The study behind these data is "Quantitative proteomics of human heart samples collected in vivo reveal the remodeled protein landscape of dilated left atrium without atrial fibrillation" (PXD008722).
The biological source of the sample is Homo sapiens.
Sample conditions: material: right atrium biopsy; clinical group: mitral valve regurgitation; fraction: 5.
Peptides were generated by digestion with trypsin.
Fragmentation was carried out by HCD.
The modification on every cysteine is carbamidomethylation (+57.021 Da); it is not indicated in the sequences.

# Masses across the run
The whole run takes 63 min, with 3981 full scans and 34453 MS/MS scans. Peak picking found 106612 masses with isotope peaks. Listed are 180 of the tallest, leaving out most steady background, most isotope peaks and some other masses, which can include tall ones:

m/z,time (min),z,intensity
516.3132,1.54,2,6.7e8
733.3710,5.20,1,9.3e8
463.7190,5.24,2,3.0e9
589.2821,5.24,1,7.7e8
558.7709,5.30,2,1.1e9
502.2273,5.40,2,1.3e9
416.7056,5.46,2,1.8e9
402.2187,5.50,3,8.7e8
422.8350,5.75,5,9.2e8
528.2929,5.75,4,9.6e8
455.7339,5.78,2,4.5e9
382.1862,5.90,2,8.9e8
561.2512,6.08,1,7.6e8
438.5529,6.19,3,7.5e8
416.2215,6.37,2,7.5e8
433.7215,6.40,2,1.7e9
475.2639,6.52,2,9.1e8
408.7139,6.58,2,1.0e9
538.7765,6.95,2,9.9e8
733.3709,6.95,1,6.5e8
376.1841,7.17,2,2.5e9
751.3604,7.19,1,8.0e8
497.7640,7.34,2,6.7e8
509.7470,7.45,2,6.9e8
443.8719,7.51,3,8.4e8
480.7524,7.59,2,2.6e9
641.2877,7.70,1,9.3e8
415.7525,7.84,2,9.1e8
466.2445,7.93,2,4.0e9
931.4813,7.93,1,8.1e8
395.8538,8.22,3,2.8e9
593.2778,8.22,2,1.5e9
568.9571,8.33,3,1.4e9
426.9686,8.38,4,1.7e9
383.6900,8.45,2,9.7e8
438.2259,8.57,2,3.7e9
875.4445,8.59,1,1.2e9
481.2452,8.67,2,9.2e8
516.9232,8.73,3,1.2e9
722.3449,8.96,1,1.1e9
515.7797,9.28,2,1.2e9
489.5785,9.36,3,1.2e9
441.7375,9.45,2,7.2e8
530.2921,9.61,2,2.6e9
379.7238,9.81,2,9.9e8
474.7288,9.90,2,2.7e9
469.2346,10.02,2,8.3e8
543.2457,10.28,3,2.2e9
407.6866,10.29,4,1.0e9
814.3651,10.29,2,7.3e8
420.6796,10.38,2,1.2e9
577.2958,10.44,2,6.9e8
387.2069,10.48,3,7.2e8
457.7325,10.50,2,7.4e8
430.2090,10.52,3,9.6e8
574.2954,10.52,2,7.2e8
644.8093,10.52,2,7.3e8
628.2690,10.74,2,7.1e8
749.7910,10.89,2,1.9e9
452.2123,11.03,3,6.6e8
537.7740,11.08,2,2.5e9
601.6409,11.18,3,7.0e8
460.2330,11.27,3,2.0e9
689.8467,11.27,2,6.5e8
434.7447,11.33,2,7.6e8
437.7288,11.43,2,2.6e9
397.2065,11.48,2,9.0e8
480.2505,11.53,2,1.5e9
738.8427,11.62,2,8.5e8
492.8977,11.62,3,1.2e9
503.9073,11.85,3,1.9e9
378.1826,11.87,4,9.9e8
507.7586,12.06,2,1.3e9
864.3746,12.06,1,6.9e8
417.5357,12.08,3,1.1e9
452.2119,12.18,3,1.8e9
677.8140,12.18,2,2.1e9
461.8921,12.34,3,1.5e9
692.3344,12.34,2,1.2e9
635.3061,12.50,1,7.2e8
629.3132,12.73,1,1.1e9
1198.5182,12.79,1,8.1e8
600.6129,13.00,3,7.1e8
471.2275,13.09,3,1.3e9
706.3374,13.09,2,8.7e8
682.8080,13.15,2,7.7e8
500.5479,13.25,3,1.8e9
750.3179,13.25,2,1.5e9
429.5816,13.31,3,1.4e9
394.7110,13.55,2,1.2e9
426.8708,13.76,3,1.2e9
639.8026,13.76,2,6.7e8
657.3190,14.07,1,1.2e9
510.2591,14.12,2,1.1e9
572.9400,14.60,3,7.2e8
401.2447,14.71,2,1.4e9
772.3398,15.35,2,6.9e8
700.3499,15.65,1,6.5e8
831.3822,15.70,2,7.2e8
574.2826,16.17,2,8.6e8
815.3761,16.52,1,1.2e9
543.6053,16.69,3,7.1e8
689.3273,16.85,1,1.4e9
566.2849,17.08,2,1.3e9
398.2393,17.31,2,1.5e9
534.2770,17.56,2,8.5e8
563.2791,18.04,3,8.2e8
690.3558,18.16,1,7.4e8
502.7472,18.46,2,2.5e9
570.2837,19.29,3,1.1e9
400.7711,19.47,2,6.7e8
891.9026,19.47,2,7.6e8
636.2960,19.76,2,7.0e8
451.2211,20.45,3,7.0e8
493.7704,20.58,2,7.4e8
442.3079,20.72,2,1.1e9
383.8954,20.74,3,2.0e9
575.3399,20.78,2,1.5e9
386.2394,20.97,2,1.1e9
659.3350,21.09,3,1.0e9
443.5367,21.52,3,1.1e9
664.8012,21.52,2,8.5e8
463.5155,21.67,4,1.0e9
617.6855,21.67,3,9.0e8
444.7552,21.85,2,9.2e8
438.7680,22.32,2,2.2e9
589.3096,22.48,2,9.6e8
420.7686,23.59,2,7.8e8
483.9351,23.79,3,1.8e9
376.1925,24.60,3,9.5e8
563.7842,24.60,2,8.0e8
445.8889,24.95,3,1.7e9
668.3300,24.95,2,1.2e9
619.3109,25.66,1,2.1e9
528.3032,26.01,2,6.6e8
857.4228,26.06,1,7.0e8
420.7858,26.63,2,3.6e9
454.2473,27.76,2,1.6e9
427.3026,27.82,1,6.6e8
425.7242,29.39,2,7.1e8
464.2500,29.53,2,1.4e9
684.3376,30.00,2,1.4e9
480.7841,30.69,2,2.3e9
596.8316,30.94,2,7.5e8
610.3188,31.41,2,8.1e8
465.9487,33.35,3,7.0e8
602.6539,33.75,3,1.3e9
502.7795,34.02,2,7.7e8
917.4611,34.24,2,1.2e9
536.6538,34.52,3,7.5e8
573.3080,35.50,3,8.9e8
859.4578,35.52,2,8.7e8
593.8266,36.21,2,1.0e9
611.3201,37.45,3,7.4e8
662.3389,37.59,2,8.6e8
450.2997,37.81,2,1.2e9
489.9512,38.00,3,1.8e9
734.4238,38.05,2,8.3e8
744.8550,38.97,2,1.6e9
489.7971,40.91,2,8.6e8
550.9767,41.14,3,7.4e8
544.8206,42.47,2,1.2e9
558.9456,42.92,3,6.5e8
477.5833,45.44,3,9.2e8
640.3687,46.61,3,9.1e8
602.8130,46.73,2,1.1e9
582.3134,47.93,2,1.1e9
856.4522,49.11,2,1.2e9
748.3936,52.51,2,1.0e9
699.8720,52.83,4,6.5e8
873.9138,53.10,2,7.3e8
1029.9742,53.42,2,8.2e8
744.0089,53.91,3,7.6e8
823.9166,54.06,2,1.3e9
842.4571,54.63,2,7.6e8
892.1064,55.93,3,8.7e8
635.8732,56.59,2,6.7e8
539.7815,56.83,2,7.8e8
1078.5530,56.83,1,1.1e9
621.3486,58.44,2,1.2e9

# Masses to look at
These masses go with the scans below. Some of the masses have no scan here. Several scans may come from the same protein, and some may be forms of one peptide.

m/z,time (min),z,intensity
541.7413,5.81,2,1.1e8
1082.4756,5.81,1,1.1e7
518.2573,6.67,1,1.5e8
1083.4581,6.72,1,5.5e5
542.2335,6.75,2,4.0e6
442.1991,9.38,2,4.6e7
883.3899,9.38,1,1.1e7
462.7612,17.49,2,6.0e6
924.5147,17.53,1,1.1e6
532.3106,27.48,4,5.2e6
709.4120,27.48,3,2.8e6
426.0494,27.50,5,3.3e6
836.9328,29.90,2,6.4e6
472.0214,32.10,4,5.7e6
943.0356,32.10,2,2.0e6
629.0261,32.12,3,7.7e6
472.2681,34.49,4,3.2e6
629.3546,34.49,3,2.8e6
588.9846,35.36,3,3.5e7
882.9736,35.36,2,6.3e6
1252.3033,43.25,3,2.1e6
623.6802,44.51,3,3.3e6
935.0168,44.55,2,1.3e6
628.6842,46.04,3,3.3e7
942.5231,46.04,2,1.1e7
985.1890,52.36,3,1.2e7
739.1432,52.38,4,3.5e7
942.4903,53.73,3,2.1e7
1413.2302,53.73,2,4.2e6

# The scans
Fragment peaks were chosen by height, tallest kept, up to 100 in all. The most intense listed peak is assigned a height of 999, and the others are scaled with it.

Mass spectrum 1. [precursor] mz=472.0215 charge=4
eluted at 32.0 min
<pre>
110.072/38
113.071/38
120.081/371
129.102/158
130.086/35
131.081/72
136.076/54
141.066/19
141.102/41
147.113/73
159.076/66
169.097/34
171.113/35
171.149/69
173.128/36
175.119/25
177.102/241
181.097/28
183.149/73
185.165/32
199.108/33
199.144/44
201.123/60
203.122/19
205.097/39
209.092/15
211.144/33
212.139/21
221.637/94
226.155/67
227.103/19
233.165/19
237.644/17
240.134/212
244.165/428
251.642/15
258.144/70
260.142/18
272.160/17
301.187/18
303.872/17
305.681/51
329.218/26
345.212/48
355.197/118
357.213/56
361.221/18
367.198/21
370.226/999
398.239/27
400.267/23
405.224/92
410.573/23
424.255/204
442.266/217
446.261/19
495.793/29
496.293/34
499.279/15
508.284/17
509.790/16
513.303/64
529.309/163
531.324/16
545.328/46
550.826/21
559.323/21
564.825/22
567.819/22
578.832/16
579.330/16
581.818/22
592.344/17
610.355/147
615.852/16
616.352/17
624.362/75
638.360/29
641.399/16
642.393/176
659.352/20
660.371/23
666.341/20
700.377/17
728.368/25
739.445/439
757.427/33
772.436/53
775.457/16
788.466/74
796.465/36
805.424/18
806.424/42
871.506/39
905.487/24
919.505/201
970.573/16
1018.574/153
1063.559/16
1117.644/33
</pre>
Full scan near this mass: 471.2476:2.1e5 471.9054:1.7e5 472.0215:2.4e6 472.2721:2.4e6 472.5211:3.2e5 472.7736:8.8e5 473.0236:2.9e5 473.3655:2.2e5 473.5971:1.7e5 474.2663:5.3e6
Annotated peaks: 120.08 is immonium F | 129.10 is y1-H2O | 130.09 is y1-NH3 | 131.08 is a2 | 141.07 is b2-H2O | 147.11 is y1 | 159.08 is b2 | 221.64 is y4(2+) | 226.16 is y2-H2O | 240.13 is b3-H2O | 244.17 is y2 | 258.14 is b3 | 305.68 is y6(2+) | 329.22 is a4 | 345.21 is y3 | 357.21 is b4 | 367.20 is int(PAPT) | 424.26 is y4-H2O | 442.27 is y4 | 499.28 is b10-H2O(2+) | 508.28 is b10(2+) | 513.30 is y5 | 564.83 is b11(2+) | 592.34 is y6-H2O | 610.36 is y6 | 616.35 is b6 | 638.36 is b12(2+) | 757.43 is y7
Potential peptides:
- GTVVMKDGKVIFPAPTPK: confident

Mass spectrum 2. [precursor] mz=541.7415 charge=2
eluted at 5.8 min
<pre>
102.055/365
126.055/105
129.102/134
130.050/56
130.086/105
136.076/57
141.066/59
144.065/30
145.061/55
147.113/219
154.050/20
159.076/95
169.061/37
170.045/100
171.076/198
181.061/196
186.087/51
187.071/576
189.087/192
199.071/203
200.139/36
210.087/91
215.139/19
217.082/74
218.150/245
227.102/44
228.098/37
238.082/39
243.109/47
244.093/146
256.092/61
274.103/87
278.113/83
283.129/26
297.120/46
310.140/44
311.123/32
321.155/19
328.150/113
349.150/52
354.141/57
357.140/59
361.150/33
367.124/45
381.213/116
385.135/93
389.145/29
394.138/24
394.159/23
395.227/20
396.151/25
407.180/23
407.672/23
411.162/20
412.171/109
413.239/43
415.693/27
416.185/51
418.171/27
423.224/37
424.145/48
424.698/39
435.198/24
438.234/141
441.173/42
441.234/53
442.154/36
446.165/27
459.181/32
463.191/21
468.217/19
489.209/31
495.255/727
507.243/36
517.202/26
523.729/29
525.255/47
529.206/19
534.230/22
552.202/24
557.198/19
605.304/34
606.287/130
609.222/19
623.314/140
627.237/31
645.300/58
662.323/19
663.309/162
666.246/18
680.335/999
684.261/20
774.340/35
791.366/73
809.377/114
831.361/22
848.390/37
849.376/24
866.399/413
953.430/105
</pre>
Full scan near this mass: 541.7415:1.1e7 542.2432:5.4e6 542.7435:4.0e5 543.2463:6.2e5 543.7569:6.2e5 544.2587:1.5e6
Annotated peaks: 102.06 is a1 | 129.10 is y1-H2O | 130.09 is y1-NH3 | 136.08 is immonium Y | 145.06 is int(SG) | 147.11 is y1 | 159.08 is int(GE-CO) | 169.06 is int(GE-H2O) | 186.09 is int(GQ) | 187.07 is int(GE) | 189.09 is a2 | 199.07 is b2-H2O | 200.14 is y2-H2O | 217.08 is b2 | 218.15 is y2 | 243.11 is int(GQG) | 244.09 is int(GEG) | 256.09 is b3-H2O | 274.10 is b3 | 278.11 is int(GGY) | 349.15 is int(GGYA) | 381.21 is y3 | 385.14 is b4-H2O | 424.70 is y9-H2O(2+) | 438.23 is y4 | 442.15 is b5-H2O | 468.22 is y10-H2O(2+) | 495.26 is y5 | 606.29 is y6-NH3 | 623.31 is y6 | 627.24 is b7-H2O | 663.31 is y7-NH3 | 680.34 is y7 | 684.26 is b8-H2O | 791.37 is y8-H2O | 809.38 is y8 | 848.39 is y9-H2O | 849.38 is y9-NH3 | 866.40 is y9 | 953.43 is y10
Potential peptides:
- ESGEGQGGYAK: confident

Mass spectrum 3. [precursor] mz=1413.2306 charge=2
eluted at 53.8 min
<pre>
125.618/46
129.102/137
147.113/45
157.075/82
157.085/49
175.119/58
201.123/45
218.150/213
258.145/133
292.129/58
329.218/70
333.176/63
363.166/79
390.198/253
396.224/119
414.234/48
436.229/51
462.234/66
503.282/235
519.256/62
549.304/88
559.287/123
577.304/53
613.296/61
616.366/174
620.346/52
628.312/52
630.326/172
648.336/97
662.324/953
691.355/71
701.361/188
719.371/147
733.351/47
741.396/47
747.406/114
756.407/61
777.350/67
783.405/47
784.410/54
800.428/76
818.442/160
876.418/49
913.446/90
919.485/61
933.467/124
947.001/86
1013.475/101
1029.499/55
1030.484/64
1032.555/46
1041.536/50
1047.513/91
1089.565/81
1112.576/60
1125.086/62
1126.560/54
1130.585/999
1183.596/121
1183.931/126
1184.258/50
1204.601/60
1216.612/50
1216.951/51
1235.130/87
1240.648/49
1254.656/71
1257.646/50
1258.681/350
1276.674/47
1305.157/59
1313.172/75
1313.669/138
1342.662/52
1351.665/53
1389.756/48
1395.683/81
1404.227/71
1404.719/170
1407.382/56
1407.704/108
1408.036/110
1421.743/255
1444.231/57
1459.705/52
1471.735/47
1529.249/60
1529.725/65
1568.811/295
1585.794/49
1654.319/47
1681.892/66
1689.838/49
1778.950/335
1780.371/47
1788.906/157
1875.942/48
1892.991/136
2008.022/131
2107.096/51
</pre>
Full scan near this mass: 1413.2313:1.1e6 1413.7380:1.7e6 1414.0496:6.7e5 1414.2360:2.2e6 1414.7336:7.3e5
Annotated peaks: 129.10 is y1-H2O | 147.11 is y1 | 201.12 is b2 | 218.15 is y2 | 258.15 is b3 | 292.13 is int(GYA) | 333.18 is y3 | 363.17 is int(GYAA) | 390.20 is y4 | 396.22 is b5-H2O | 414.23 is b5 | 503.28 is y5 | 559.29 is b6-H2O | 616.37 is y6 | 628.31 is int(PNTAML) | 630.33 is b7-H2O | 648.34 is b7 | 701.36 is b8-H2O | 719.37 is b8 | 747.41 is y7 | 800.43 is b9-H2O | 818.44 is b9 | 919.49 is y9 | 933.47 is b10 | 947.00 is y17(2+) | 1029.50 is b11-H2O | 1030.48 is b11-NH3 | 1047.51 is b11 | 1089.57 is y20(2+) | 1112.58 is y11-H2O | 1125.09 is y21(2+) | 1126.56 is b12-H2O | 1130.59 is y11 | 1235.13 is y23(2+) | 1257.65 is b13 | 1258.68 is y12 | 1313.17 is y25(2+) | 1313.67 is y25(2+) isotope | 1404.23 is prec-H2O(2+) | 1404.72 is b14 | 1421.74 is y13 | 1568.81 is y14 | 1681.89 is y15 | 1778.95 is y16 | 1892.99 is y17 | 2008.02 is b19 | 2107.10 is y19
Potential peptides:
- SLGVGYAAVDNPIFYKPNTAMLLGDAK: confident

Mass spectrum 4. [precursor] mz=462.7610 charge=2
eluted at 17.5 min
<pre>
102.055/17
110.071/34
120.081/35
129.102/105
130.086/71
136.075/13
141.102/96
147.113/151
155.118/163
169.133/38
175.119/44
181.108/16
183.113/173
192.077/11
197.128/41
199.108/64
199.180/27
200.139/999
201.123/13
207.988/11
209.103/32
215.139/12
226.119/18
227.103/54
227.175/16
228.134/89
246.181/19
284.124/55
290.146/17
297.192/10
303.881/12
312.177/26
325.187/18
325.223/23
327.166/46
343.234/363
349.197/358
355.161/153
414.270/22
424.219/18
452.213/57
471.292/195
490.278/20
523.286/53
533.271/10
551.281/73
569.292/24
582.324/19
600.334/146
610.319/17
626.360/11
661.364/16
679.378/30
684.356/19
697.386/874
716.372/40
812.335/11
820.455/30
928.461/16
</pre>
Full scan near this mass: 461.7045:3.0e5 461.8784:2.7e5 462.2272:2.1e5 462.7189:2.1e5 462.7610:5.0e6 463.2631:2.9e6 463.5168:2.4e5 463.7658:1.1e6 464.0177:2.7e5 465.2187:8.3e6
Annotated peaks: 129.10 is y1-H2O | 130.09 is y1-NH3 | 147.11 is y1 | 169.13 is int(PV-CO) | 197.13 is int(PV) | 199.11 is int(PQ[Deamidated]-CO) | 200.14 is a2 | 226.12 is int(GAP) | 227.10 is int(PQ[Deamidated]) | 228.13 is b2 | 246.18 is y2 | 284.12 is int(PQ[Deamidated]G) | 297.19 is a3 | 325.19 is b3 | 325.22 is y3-H2O | 343.23 is y3 | 349.20 is y7(2+) | 355.16 is int(PQ[Deamidated]GA) | 414.27 is y4 | 452.21 is int(PQ[Deamidated]GAP) | 471.29 is y5 | 551.28 is int(PQ[Deamidated]GAPV) | 600.33 is y6 | 697.39 is y7
Potential peptides:
- NIPQ[Deamidated]GAPVK: confident

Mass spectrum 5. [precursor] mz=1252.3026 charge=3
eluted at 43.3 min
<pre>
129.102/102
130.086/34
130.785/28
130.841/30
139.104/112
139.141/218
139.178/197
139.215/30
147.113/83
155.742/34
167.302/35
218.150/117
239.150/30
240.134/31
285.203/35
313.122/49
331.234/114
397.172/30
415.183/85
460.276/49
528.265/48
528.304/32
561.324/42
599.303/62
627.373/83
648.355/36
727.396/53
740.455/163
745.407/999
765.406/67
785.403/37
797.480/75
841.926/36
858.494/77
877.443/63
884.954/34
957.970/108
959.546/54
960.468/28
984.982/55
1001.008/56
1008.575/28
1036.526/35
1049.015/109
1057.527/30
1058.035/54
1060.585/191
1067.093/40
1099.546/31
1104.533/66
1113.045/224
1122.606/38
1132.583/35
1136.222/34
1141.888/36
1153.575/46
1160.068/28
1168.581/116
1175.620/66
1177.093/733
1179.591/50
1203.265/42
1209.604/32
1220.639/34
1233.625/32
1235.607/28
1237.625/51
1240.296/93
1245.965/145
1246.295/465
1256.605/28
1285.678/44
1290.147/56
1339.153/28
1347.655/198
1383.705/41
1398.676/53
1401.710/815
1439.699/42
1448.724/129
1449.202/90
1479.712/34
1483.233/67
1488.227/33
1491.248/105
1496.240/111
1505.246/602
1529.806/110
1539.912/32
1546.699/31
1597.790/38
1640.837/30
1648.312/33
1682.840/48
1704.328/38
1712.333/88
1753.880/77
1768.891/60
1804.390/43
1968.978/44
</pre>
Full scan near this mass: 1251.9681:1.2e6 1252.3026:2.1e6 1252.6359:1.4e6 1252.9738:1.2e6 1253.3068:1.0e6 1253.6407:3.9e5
Annotated peaks: 129.10 is y1-H2O | 130.09 is y1-NH3 | 147.11 is y1 | 218.15 is y2 | 285.20 is b2 | 331.23 is y3 | 415.18 is int(PSTE) | 460.28 is y4 | 528.27 is int(PSTEL) | 528.30 is b4 | 561.32 is y5 | 599.30 is int(PSTELA) | 627.37 is b5 | 648.36 is y6 | 727.40 is y7-H2O | 740.46 is b6 | 745.41 is y7 | 765.41 is y14(2+) | 797.48 is b7 | 841.93 is b14(2+) | 858.49 is y8 | 877.44 is b15(2+) | 884.95 is y16-NH3(2+) | 959.55 is y9 | 984.98 is b17(2+) | 1001.01 is y18(2+) | 1008.58 is b9 | 1036.53 is y19(2+) | 1049.02 is b18(2+) | 1060.59 is y10 | 1104.53 is b19-NH3(2+) | 1113.05 is b19(2+) | 1122.61 is b10 | 1153.58 is y21(2+) | 1168.58 is b20-NH3(2+) | 1175.62 is y11 | 1177.09 is b20(2+) | 1245.97 is prec-H2O(3+) | 1246.30 is prec-NH3(3+) | 1285.68 is b11 | 1290.15 is b22(2+) | 1339.15 is b23-NH3(2+) | 1347.66 is b23(2+) | 1383.71 is y13-H2O | 1401.71 is y13 | 1439.70 is b25-H2O(2+) | 1496.24 is b26-H2O(2+) | 1505.25 is b26(2+) | 1529.81 is y14 | 1640.84 is y15-NH3 | 1682.84 is b14 | 1712.33 is b30(2+) | 1753.88 is b15 | 1768.89 is b31(2+) | 1804.39 is b32(2+) | 1968.98 is b17
Potential peptides:
- KRGWVLGPNNYYSFASQQQKPEDTTIPSTELAK at M+1: confident

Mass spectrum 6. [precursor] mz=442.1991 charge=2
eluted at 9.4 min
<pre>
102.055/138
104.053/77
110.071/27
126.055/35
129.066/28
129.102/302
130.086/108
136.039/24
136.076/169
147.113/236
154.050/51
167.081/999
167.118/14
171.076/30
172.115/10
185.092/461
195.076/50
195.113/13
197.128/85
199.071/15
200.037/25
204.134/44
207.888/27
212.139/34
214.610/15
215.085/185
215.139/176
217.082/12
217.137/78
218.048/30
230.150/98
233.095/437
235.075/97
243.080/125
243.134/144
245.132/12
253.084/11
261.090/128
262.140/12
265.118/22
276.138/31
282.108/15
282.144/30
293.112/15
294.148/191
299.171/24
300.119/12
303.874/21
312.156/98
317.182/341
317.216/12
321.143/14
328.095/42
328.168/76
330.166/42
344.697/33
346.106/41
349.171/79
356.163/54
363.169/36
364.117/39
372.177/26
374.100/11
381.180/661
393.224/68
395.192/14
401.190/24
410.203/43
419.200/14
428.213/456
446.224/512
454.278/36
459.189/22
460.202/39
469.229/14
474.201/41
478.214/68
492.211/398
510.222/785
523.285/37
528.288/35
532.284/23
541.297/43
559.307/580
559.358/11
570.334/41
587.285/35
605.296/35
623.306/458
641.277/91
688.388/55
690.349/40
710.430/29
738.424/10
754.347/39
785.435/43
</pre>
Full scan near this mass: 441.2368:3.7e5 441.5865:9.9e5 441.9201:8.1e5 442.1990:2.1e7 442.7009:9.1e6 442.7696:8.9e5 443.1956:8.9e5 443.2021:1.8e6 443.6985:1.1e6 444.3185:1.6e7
Annotated peaks: 102.06 is a1 | 104.05 is immonium M | 129.10 is y1-H2O | 130.09 is y1-NH3 | 147.11 is y1 | 230.15 is y2-CH4SO | 233.10 is a2 | 243.08 is b2-H2O | 261.09 is b2 | 276.14 is y2-H2O | 294.15 is y2 | 312.16 is y5(2+) | 317.18 is y3-CH4SO | 330.17 is int(IES) | 346.11 is int(ESM[Oxidation]-H2O) | 356.16 is b3-H2O | 363.17 is y3-H2O | 364.12 is int(ESM[Oxidation]) | 381.18 is y3 | 446.22 is y4-CH4SO | 492.21 is y4-H2O | 510.22 is y4 | 559.31 is y5-CH4SO | 605.30 is y5-H2O | 623.31 is y5 | 690.35 is y6-CH4SO | 754.35 is y6
Potential peptides:
- EMIESM[Oxidation]K: confident

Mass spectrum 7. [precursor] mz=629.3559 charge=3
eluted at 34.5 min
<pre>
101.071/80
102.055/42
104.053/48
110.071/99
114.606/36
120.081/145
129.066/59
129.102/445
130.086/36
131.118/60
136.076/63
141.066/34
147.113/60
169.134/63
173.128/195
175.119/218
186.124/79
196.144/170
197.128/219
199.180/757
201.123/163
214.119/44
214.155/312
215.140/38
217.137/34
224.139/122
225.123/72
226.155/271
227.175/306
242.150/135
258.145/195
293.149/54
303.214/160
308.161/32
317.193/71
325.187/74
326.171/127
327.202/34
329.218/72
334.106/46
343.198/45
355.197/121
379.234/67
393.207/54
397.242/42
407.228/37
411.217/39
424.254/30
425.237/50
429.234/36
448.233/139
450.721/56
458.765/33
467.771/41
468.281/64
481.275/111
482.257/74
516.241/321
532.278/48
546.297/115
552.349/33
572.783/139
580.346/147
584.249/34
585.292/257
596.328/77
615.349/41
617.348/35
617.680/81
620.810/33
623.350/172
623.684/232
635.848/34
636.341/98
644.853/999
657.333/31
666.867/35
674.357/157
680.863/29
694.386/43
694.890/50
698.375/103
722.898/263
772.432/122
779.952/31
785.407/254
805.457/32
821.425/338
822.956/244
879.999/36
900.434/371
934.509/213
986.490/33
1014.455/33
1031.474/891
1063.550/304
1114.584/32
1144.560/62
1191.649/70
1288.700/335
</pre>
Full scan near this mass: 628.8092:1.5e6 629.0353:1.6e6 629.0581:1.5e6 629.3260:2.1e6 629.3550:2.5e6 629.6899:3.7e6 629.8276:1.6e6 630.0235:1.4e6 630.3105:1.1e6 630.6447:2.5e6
Annotated peaks: 101.07 is a1 | 102.06 is immonium E | 120.08 is immonium F | 169.13 is int(VP-CO) | 173.13 is int(TV-CO) | 175.12 is y1 | 197.13 is int(VP) | 201.12 is int(TV) | 214.16 is a2 | 215.14 is int(LT) | 224.14 is b2-H2O | 225.12 is b2-NH3 | 226.16 is int(PK) | 242.15 is b2 | 258.15 is int(KE) | 303.21 is y2 | 325.19 is b3-H2O | 326.17 is b3-NH3 | 343.20 is b3 | 355.20 is int(PKE) | 411.22 is y6(2+) | 424.25 is b4-H2O | 425.24 is b4-NH3 | 467.77 is b9-H2O(2+) | 468.28 is int(PKEI) | 481.28 is b5-H2O | 482.26 is b5-NH3 | 532.28 is y8(2+) | 546.30 is y4 | 580.35 is b6-H2O | 596.33 is y9(2+) | 615.35 is int(PKEIF) | 623.35 is prec-H2O(3+) | 623.68 is prec-NH3(3+) | 635.85 is y10-H2O(2+) | 636.34 is y10-NH3(2+) | 644.85 is y10(2+) | 657.33 is y5-NH3 | 674.36 is y5 | 694.39 is y11(2+) | 694.89 is y11(2+) isotope | 722.90 is y12(2+) | 772.43 is y13(2+) | 821.43 is y6 | 822.96 is y14(2+) | 934.51 is y7 | 1063.55 is y8 | 1191.65 is y9 | 1288.70 is y10
Potential peptides:
- QLTVGVPKEIFQNEKR: confident

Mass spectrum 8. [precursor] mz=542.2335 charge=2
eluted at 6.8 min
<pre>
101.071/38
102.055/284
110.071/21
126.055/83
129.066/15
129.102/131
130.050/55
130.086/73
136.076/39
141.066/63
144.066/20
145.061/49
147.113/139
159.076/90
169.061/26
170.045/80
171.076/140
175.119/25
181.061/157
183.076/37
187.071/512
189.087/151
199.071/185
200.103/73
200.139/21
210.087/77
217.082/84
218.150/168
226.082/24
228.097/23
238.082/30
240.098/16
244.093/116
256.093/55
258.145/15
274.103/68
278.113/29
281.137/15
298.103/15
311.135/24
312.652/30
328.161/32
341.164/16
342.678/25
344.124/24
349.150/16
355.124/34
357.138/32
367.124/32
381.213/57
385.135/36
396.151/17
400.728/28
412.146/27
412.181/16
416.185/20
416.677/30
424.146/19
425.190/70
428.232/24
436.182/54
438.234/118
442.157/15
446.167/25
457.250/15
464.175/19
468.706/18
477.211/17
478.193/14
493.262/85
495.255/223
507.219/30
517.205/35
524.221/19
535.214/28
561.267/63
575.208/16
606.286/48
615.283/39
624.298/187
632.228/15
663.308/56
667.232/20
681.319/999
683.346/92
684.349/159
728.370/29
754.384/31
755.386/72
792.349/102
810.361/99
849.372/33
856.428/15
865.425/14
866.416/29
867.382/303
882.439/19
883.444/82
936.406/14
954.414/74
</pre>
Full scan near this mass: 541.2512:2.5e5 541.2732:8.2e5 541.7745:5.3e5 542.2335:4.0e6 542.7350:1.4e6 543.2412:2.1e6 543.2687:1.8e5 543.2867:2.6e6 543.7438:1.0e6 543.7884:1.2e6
Against scan 2, this peptide measures about 0.98 Da heavier. Recurring here: scan 2's b2, b3, y1, y2, y3, y4 and y5. Moved by the same mass: that scan's y6 to 624.30, y7 to 681.32, y8 to 810.36, y9 to 867.38, y10 to 954.41.
Annotated peaks: 102.06 is a1 | 129.10 is y1-H2O | 130.09 is y1-NH3 | 136.08 is immonium Y | 145.06 is int(SG) | 147.11 is y1 | 159.08 is int(GE-CO) | 169.06 is int(GE-H2O) | 187.07 is int(GE) | 189.09 is a2 | 199.07 is b2-H2O | 200.14 is y2-H2O | 217.08 is b2 | 218.15 is y2 | 226.08 is int(GEG-H2O) | 244.09 is int(GEG) | 256.09 is b3-H2O | 274.10 is b3 | 278.11 is int(GGY) | 312.65 is y6(2+) | 341.16 is y7(2+) | 349.15 is int(GGYA) | 381.21 is y3 | 385.14 is b4-H2O | 425.19 is y9-H2O(2+) | 438.23 is y4 | 442.16 is b5-H2O | 468.71 is y10-H2O(2+) | 495.26 is y5 | 624.30 is y6 | 681.32 is y7 | 792.35 is y8-H2O | 810.36 is y8 | 849.37 is y9-H2O | 867.38 is y9 | 936.41 is y10-H2O | 954.41 is y10
Potential peptides:
- ESGEGQ[Deamidated]GGYAK: confident

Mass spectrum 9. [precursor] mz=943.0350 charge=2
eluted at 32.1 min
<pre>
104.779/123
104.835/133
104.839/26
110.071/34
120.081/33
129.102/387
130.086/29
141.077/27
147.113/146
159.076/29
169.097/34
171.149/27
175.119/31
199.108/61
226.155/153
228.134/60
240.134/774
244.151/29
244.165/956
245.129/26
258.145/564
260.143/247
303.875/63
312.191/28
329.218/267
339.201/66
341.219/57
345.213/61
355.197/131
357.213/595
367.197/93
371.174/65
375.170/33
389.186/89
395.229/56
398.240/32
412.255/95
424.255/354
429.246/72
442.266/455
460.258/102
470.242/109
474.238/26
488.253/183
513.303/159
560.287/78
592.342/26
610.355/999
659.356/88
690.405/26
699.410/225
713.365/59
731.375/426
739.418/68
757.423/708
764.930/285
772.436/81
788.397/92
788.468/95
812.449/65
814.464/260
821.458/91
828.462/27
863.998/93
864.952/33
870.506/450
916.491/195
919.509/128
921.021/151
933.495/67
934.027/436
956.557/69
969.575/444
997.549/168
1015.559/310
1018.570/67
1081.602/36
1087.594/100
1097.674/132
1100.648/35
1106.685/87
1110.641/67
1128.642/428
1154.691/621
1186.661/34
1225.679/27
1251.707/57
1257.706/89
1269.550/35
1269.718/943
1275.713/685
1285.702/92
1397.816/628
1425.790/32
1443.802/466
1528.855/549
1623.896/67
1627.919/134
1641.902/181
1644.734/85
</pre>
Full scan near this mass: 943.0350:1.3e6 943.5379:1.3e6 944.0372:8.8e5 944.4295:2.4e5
Same neutral mass as scan 1, at another charge and at about the same time. Recurring here: scan 1's b4, y1, y2, y3, y4, y5, y6 and y7.
Annotated peaks: 120.08 is immonium F | 129.10 is y1-H2O | 130.09 is y1-NH3 | 147.11 is y1 | 159.08 is b2 | 169.10 is int(PA) | 199.11 is int(PT) | 226.16 is y2-H2O | 240.13 is b3-H2O | 244.17 is y2 | 245.13 is int(FP) | 258.15 is b3 | 260.14 is int(MK) | 329.22 is a4 | 339.20 is b4-H2O | 345.21 is y3 | 357.21 is b4 | 367.20 is int(PAPT) | 375.17 is int(MKD) | 424.26 is y4-H2O | 429.25 is int(KDGK) | 442.27 is y4 | 460.26 is a5 | 470.24 is b5-H2O | 474.24 is int(VMKD) | 488.25 is b5 | 513.30 is y5 | 592.34 is y6-H2O | 610.36 is y6 | 690.41 is y13-H2O(2+) | 699.41 is y13(2+) | 713.37 is b7-H2O | 731.38 is b7 | 739.42 is y7-H2O | 757.42 is y7 | 764.93 is y14(2+) | 788.40 is b8 | 812.45 is b16-H2O(2+) | 814.46 is y15(2+) | 821.46 is b16(2+) | 864.00 is y16(2+) | 870.51 is y8 | 916.49 is b9 | 934.03 is prec-H2O(2+) | 969.58 is y9 | 997.55 is b10-H2O | 1015.56 is b10 | 1097.67 is y10 | 1100.65 is a11 | 1110.64 is b11-H2O | 1128.64 is b11 | 1154.69 is y11 | 1251.71 is y12-H2O | 1257.71 is b12-H2O | 1269.72 is y12 | 1275.71 is b12 | 1397.82 is y13 | 1425.79 is b14-H2O | 1443.80 is b14 | 1528.86 is y14 | 1623.90 is b16-H2O | 1627.92 is y15 | 1641.90 is b16
Potential peptides:
- GTVVMKDGKVIFPAPTPK: confident

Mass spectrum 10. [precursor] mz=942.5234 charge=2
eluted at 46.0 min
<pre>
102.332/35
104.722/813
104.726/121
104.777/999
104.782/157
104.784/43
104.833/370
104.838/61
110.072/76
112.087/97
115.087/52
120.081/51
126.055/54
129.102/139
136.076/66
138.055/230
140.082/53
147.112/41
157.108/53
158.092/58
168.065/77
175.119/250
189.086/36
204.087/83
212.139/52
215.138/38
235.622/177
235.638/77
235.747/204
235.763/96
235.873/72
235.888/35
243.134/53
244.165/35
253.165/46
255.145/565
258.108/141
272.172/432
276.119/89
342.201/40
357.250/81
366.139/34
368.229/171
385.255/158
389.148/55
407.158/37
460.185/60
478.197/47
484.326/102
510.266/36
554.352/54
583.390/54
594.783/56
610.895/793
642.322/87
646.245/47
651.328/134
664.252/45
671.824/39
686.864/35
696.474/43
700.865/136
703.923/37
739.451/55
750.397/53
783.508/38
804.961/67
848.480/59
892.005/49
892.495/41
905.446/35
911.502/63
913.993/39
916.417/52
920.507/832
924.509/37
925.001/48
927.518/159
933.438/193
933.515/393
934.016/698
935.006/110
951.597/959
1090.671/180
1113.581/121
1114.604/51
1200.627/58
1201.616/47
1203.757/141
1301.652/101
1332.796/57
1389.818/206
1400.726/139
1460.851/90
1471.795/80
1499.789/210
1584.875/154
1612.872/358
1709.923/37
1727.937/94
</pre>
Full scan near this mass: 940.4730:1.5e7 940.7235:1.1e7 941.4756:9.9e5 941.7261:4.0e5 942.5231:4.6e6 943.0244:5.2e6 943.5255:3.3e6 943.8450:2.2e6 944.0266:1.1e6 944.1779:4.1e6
Annotated peaks: 112.09 is immonium R-NH3 | 157.11 is y1-H2O | 158.09 is y1-NH3 | 175.12 is y1 | 189.09 is b2 | 215.14 is int(EL-CO) | 243.13 is int(EL) | 255.15 is y2-NH3 | 258.11 is b3-H2O | 272.17 is y2 | 276.12 is b3 | 368.23 is y3-NH3 | 385.26 is y3 | 389.15 is b4-H2O | 407.16 is b4 | 460.19 is b5-H2O | 478.20 is b5 | 484.33 is y4 | 554.35 is y10(2+) | 583.39 is y5 | 594.78 is b12(2+) | 610.90 is y11(2+) | 642.32 is b13-H2O(2+) | 646.25 is b7-H2O | 651.33 is b13(2+) | 664.25 is b7 | 696.47 is y6 | 700.87 is b14(2+) | 703.92 is y13(2+) | 739.45 is y14(2+) | 750.40 is b15(2+) | 783.51 is y7 | 804.96 is y15(2+) | 848.48 is y16(2+) | 892.01 is y17(2+) | 905.45 is a9 | 916.42 is b9-NH3 | 933.44 is b9 | 933.52 is prec-H2O(2+) | 934.02 is prec-NH3(2+) | 951.60 is y9 | 1090.67 is y10-NH3 | 1203.76 is y11-NH3 | 1301.65 is b13 | 1332.80 is y12-NH3 | 1389.82 is y13-NH3 | 1400.73 is b14 | 1460.85 is y14-NH3 | 1471.80 is a15 | 1499.79 is b15 | 1584.88 is a16 | 1612.87 is b16 | 1709.92 is b17
Potential peptides:
- TSSMAGELRPASLVVLPR: confident

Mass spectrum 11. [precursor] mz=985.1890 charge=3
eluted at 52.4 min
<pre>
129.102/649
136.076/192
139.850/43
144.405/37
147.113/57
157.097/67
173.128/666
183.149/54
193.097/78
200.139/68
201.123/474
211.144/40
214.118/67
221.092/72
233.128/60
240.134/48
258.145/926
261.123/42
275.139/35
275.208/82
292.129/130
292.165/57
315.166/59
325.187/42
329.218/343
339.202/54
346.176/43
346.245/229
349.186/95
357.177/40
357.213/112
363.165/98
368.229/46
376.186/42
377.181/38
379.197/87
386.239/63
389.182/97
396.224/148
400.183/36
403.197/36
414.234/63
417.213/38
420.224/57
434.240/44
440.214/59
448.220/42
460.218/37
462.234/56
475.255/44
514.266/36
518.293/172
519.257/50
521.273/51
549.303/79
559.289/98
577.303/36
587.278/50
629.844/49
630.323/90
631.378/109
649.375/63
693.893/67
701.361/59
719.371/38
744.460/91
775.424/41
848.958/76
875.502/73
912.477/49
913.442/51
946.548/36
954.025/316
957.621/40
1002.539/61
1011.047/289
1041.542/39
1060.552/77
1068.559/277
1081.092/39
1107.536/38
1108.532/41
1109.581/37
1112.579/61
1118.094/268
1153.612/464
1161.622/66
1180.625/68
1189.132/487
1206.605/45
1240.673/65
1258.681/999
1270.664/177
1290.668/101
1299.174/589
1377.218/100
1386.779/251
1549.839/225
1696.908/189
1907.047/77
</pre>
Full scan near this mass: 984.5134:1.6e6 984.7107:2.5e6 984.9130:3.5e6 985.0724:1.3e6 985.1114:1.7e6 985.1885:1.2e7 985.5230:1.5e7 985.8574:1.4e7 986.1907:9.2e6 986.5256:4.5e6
Compared with scan 3, the neutral mass is about 128.10 Da heavier. Shared peaks include that scan's b2, b3, b5, b8 and y1. Moved by the same mass: scan 3's y2 to 346.25 (y3 here), y4 to 518.29 (y5 here), y5 to 631.38 (y6 here), y6 to 744.46 (y7 here), y7 to 875.50 (y8 here).
Annotated peaks: 129.10 is y1-H2O | 136.08 is immonium Y | 147.11 is y1 | 157.10 is int(GV) | 173.13 is a2 | 183.15 is int(PI-CO) | 193.10 is int(GY-CO) | 200.14 is int(AK) | 201.12 is b2 | 211.14 is int(PI) | 214.12 is int(GVG) | 221.09 is int(GY) | 240.13 is b3-H2O | 258.15 is b3 | 275.21 is y2 | 292.13 is int(GYA) | 292.17 is int(YK) | 315.17 is int(DAK) | 325.19 is int(NPI) | 329.22 is y3-NH3 | 339.20 is b4-H2O | 346.25 is y3 | 357.18 is int(AAVD) | 357.21 is b4 | 363.17 is int(GYAA) | 377.18 is int(GVGY) | 386.24 is a5 | 396.22 is b5-H2O | 400.18 is int(AVDN) | 414.23 is b5 | 417.21 is int(TAML) | 440.21 is int(DNPI) | 518.29 is y5 | 521.27 is int(PIFY) | 549.30 is a6 | 559.29 is b6-H2O | 577.30 is b6 | 629.84 is y12(2+) | 630.32 is b7-H2O | 631.38 is y6 | 649.38 is int(PIFYK) | 693.89 is y13(2+) | 701.36 is b8-H2O | 719.37 is b8 | 744.46 is y7 | 775.42 is y14(2+) | 848.96 is y15(2+) | 875.50 is y8 | 954.03 is y17(2+) | 1002.54 is y18-NH3(2+) | 1011.05 is y18(2+) | 1068.56 is y19(2+) | 1109.58 is y20-NH3(2+) | 1118.09 is y20(2+) | 1153.61 is y21(2+) | 1161.62 is y11 | 1180.63 is y22-NH3(2+) | 1189.13 is y22(2+) | 1240.67 is y12-H2O | 1258.68 is y12 | 1270.66 is y23(2+) | 1290.67 is y24-NH3(2+) | 1299.17 is y24(2+) | 1377.22 is y26(2+) | 1386.78 is y13 | 1549.84 is y14 | 1696.91 is y15 | 1907.05 is y17
Potential peptides:
- SLGVGYAAVDNPIFYKPNTAMLLGDAKK: confident

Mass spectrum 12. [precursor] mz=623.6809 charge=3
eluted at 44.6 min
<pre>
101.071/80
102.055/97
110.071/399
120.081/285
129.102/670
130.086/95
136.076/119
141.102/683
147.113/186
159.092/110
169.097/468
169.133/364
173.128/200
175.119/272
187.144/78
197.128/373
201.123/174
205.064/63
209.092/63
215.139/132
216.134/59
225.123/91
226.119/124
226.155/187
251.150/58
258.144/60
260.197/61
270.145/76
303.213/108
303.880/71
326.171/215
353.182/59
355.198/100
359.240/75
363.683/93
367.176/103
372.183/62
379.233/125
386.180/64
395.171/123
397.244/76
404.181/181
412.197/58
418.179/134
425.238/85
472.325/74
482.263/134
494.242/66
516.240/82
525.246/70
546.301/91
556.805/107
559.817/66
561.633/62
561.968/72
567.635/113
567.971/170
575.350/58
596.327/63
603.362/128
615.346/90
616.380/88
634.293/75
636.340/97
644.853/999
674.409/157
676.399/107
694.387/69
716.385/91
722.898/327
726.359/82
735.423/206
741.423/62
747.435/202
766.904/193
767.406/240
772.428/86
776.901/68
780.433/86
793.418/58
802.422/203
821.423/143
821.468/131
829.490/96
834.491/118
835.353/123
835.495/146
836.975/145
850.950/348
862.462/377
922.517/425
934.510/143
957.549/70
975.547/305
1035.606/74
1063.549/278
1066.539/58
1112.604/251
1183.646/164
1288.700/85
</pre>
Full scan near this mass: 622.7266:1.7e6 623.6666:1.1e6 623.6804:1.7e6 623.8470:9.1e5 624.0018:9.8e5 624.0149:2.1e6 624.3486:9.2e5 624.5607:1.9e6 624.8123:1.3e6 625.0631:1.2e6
Compared with scan 7, this peptide measures about 17.03 Da lighter. Shared peaks include that scan's y7, y8, y9(2+), y10, y10(2+), y11(2+), y12(2+) and y13(2+). Shifted by that mass: that scan's b2 to 225.12, b3 to 326.17.
Annotated peaks: 101.07 is immonium Q | 102.06 is immonium E | 120.08 is immonium F | 175.12 is y1 | 197.13 is a2 | 225.12 is b2 | 258.14 is int(TVG) | 303.21 is y2 | 326.17 is b3 | 355.20 is int(PKE) | 397.24 is a4 | 425.24 is b4 | 482.26 is b5 | 546.30 is y4 | 596.33 is y9(2+) | 615.35 is int(PKEIF) | 636.34 is y10-NH3(2+) | 644.85 is y10(2+) | 694.39 is y11(2+) | 722.90 is y12(2+) | 772.43 is y13(2+) | 821.42 is y6 | 934.51 is y7 | 1063.55 is y8 | 1288.70 is y10
Potential peptides:
- [Gln->pyro-Glu]-QLTVGVPKEIFQNEKR: confident

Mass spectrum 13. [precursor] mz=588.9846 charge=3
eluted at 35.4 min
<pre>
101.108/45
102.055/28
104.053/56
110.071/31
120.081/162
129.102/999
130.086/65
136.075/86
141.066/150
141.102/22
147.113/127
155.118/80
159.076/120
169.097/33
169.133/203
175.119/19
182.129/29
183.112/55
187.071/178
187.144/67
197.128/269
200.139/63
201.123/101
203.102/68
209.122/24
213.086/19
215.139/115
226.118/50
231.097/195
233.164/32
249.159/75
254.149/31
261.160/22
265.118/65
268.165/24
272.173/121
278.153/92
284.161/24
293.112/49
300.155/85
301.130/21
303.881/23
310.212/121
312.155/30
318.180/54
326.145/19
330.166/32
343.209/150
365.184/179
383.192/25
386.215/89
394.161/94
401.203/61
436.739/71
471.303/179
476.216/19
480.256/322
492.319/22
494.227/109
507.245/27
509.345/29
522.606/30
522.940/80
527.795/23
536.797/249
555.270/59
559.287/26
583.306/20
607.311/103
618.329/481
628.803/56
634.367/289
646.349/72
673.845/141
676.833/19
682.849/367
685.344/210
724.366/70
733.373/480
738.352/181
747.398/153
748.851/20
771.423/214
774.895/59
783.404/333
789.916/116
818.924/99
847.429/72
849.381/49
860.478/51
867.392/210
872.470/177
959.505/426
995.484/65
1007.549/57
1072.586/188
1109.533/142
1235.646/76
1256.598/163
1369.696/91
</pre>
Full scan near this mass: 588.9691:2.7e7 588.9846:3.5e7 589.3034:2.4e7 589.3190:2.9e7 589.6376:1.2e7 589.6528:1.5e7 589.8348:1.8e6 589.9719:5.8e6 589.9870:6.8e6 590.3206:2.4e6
Annotated peaks: 101.11 is a1 | 102.06 is immonium E | 104.05 is immonium M | 120.08 is immonium F | 129.10 is y1-H2O | 130.09 is y1-NH3 | 147.11 is y1 | 182.13 is b2-H2O | 183.11 is b2-NH3 | 200.14 is b2 | 268.17 is int(APV) | 278.15 is y2 | 310.21 is int(PVL) | 312.16 is int(IES-H2O) | 330.17 is int(IES) | 365.18 is y3 | 476.22 is y4-H2O | 492.32 is b5-NH3 | 494.23 is y4 | 509.35 is b5 | 522.61 is y13(3+) | 555.27 is y9(2+) | 583.31 is prec-NH3(3+) | 607.31 is y5 | 628.80 is y10(2+) | 676.83 is y11-NH3(2+) | 685.34 is y11(2+) | 738.35 is y6 | 774.90 is y13-NH3(2+) | 783.40 is y13(2+) | 818.92 is y14(2+) | 849.38 is y7-H2O | 867.39 is y7 | 995.48 is y8 | 1109.53 is y9 | 1256.60 is y10
Potential peptides:
- KAPVLFNKEMIESMK: confident
Probably mixed in: ADLTEYLSTHYKAPR (3+), giving 175.12 is y1 | 187.07 is b2 | 272.17 is y2 | 300.16 is b3 | 343.21 is y3 | 401.20 is b4 | 471.30 is y4 | 634.37 is y5 | 771.42 is y6 | 872.47 is y7 | 959.51 is y8 | 1072.59 is y9 | 1235.65 is y10

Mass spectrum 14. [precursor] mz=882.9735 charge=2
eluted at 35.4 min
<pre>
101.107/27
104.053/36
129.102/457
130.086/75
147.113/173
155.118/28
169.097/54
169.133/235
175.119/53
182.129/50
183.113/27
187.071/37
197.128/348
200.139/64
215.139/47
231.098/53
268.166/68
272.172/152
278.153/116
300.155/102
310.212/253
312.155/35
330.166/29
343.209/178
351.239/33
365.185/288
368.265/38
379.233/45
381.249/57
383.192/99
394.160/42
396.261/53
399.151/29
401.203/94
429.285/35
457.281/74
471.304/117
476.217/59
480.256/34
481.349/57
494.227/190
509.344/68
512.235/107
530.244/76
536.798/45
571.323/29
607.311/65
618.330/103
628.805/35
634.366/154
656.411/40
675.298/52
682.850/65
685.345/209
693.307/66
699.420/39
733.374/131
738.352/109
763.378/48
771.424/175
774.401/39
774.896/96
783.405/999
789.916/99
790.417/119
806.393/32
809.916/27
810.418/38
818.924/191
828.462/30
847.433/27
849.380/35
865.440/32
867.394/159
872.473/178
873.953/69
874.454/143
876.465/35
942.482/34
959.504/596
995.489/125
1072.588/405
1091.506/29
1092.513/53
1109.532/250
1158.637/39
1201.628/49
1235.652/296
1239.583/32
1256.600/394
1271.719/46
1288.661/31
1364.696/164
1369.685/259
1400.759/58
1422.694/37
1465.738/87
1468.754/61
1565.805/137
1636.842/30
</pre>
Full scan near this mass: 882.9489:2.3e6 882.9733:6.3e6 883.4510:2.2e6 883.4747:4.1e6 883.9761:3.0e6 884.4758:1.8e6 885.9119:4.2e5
Same neutral mass as scan 13, at another charge and at about the same time. Recurring here: scan 13's y7, y8, y9, y10, y10(2+), y11(2+), y13(2+) and y14(2+).
Annotated peaks: 101.11 is a1 | 104.05 is immonium M | 129.10 is y1-H2O | 130.09 is y1-NH3 | 147.11 is y1 | 169.10 is int(AP) | 169.13 is int(PV-CO) | 182.13 is b2-H2O | 183.11 is b2-NH3 | 197.13 is int(PV) | 200.14 is b2 | 268.17 is int(APV) | 278.15 is y2 | 310.21 is int(PVL) | 312.16 is int(IES-H2O) | 330.17 is int(IES) | 365.19 is y3 | 368.27 is a4 | 379.23 is b4-NH3 | 381.25 is int(APVL) | 396.26 is b4 | 457.28 is int(PVLF) | 476.22 is y4-H2O | 481.35 is a5 | 494.23 is y4 | 509.34 is b5 | 571.32 is int(PVLFN) | 607.31 is y5 | 628.81 is y10(2+) | 656.41 is b6 | 685.35 is y11(2+) | 699.42 is int(PVLFNK) | 738.35 is y6 | 774.40 is y13-H2O(2+) | 774.90 is y13-NH3(2+) | 783.41 is y13(2+) | 809.92 is b14(2+) | 810.42 is y14-NH3(2+) | 818.92 is y14(2+) | 849.38 is y7-H2O | 867.39 is y7 | 874.45 is prec-NH3(2+) | 995.49 is y8 | 1092.51 is y9-NH3 | 1109.53 is y9 | 1158.64 is b10 | 1239.58 is y10-NH3 | 1256.60 is y10 | 1271.72 is b11 | 1369.69 is y11 | 1400.76 is b12 | 1468.75 is y12 | 1565.81 is y13 | 1636.84 is y14
Potential peptides:
- KAPVLFNKEMIESMK: confident
Probably mixed in: ADLTEYLSTHYKAPR (2+), giving 175.12 is y1 | 187.07 is b2 | 272.17 is y2 | 300.16 is b3 | 343.21 is y3 | 401.20 is b4 | 471.30 is y4 | 530.24 is b5 | 634.37 is y5 | 693.31 is b6 | 771.42 is y6 | 806.39 is b7 | 872.47 is y7 | 959.50 is y8 | 1072.59 is y9 | 1235.65 is y10 | 1364.70 is y11 | 1422.69 is b12 | 1465.74 is y12

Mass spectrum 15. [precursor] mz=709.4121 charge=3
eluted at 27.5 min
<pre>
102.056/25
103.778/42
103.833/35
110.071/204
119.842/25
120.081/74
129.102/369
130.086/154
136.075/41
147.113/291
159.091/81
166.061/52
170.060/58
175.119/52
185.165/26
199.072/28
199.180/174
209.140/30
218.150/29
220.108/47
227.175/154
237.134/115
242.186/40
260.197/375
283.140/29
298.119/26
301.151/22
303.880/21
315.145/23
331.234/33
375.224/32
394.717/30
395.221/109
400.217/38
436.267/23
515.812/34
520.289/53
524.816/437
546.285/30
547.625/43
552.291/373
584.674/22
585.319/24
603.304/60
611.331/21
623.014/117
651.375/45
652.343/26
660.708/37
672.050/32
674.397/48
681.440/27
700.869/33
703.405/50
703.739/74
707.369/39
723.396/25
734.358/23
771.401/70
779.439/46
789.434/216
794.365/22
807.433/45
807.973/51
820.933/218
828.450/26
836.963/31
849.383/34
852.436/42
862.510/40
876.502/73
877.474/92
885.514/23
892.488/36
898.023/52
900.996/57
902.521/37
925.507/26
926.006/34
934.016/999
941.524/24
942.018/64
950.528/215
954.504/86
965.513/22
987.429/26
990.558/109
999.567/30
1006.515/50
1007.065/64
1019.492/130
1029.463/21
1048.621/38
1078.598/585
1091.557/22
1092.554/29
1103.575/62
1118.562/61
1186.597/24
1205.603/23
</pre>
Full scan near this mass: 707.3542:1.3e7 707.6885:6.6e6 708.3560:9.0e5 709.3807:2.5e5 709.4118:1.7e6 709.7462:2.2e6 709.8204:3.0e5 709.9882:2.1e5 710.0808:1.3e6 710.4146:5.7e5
Annotated peaks: 110.07 is immonium H | 129.10 is y1-H2O | 130.09 is y1-NH3 | 147.11 is y1 | 199.18 is a2 | 227.18 is b2 | 242.19 is y2-H2O | 260.20 is y2 | 283.14 is int(PGQ) | 375.22 is y3 | 515.81 is y9-H2O(2+) | 524.82 is y9(2+) | 674.40 is b12(2+) | 681.44 is b6 | 703.41 is prec-H2O(3+) | 703.74 is prec-NH3(3+) | 723.40 is y13(2+) | 779.44 is y7 | 807.97 is b15(2+) | 828.45 is y15-NH3(2+) | 836.96 is y15(2+) | 876.50 is b16(2+) | 892.49 is y16-NH3(2+) | 901.00 is y16(2+) | 925.51 is b17-NH3(2+) | 926.01 is b17-NH3(2+) isotope | 934.02 is b17(2+) | 941.52 is y17-H2O(2+) | 942.02 is y17-NH3(2+) | 950.53 is y17(2+) | 990.56 is b18(2+) | 1007.07 is y18(2+) | 1048.62 is y9 | 1078.60 is b10
Potential peptides:
- ILVQARPGQDIRPIGHDIK: confident
Probably mixed in: LVNHFVEEFKR (2+), giving 175.12 is y1 | 611.33 is b5 | 807.43 is y6 | 954.50 is y7 | 1091.56 is y8 | 1205.60 is y9

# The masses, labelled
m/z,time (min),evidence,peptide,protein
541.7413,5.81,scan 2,ESGEGQGGYAK,NNT
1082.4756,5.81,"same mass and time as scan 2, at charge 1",ESGEGQGGYAK,NNT
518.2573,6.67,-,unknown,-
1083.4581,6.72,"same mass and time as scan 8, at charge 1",ESGEGQ[Deamidated]GGYAK,NNT
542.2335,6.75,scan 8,ESGEGQ[Deamidated]GGYAK,NNT
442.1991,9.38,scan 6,EMIESM[Oxidation]K,NNT
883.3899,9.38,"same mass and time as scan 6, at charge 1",EMIESM[Oxidation]K,NNT
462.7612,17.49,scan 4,NIPQ[Deamidated]GAPVK,NNT
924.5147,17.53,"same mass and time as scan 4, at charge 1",NIPQ[Deamidated]GAPVK,NNT
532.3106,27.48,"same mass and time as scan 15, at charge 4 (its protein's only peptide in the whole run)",ILVQARPGQDIRPIGHDIK,GPHN (rests on one peptide)
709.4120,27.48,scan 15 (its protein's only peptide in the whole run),ILVQARPGQDIRPIGHDIK,GPHN (rests on one peptide)
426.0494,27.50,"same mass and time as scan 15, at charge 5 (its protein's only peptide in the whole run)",ILVQARPGQDIRPIGHDIK,GPHN (rests on one peptide)
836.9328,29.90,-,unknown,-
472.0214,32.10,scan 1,GTVVMKDGKVIFPAPTPK,NNT
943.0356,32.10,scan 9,GTVVMKDGKVIFPAPTPK,NNT
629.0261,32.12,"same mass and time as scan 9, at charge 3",GTVVMKDGKVIFPAPTPK,NNT
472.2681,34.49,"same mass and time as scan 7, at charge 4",QLTVGVPKEIFQNEKR,NNT
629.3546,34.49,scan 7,QLTVGVPKEIFQNEKR,NNT
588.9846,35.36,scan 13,KAPVLFNKEMIESMK,NNT
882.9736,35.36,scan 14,KAPVLFNKEMIESMK,NNT
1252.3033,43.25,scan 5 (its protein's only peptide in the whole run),KRGWVLGPNNYYSFASQQQKPEDTTIPSTELAK at M+1,PSMD8 (rests on one peptide)
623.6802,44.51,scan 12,[Gln->pyro-Glu]-QLTVGVPKEIFQNEKR,NNT
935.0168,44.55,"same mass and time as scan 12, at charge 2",[Gln->pyro-Glu]-QLTVGVPKEIFQNEKR,NNT
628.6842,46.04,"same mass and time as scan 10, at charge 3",TSSMAGELRPASLVVLPR,DGLUCY
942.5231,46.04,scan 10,TSSMAGELRPASLVVLPR,DGLUCY
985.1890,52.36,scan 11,SLGVGYAAVDNPIFYKPNTAMLLGDAKK,NNT
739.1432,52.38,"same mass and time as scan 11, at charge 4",SLGVGYAAVDNPIFYKPNTAMLLGDAKK,NNT
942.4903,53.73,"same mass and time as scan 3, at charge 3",SLGVGYAAVDNPIFYKPNTAMLLGDAK,NNT
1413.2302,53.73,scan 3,SLGVGYAAVDNPIFYKPNTAMLLGDAK,NNT

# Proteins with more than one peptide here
- Scans 1, 2, 3, 4, 6, 7, 8, 9, 11, 12, 13 and 14: 8 peptides of NAD(P) transhydrogenase, mitochondrial (NNT, Q13423). These scans cover residues 56-71, 280-290, 324-338, 425-451 and 1044-1071 of its 1086 residues.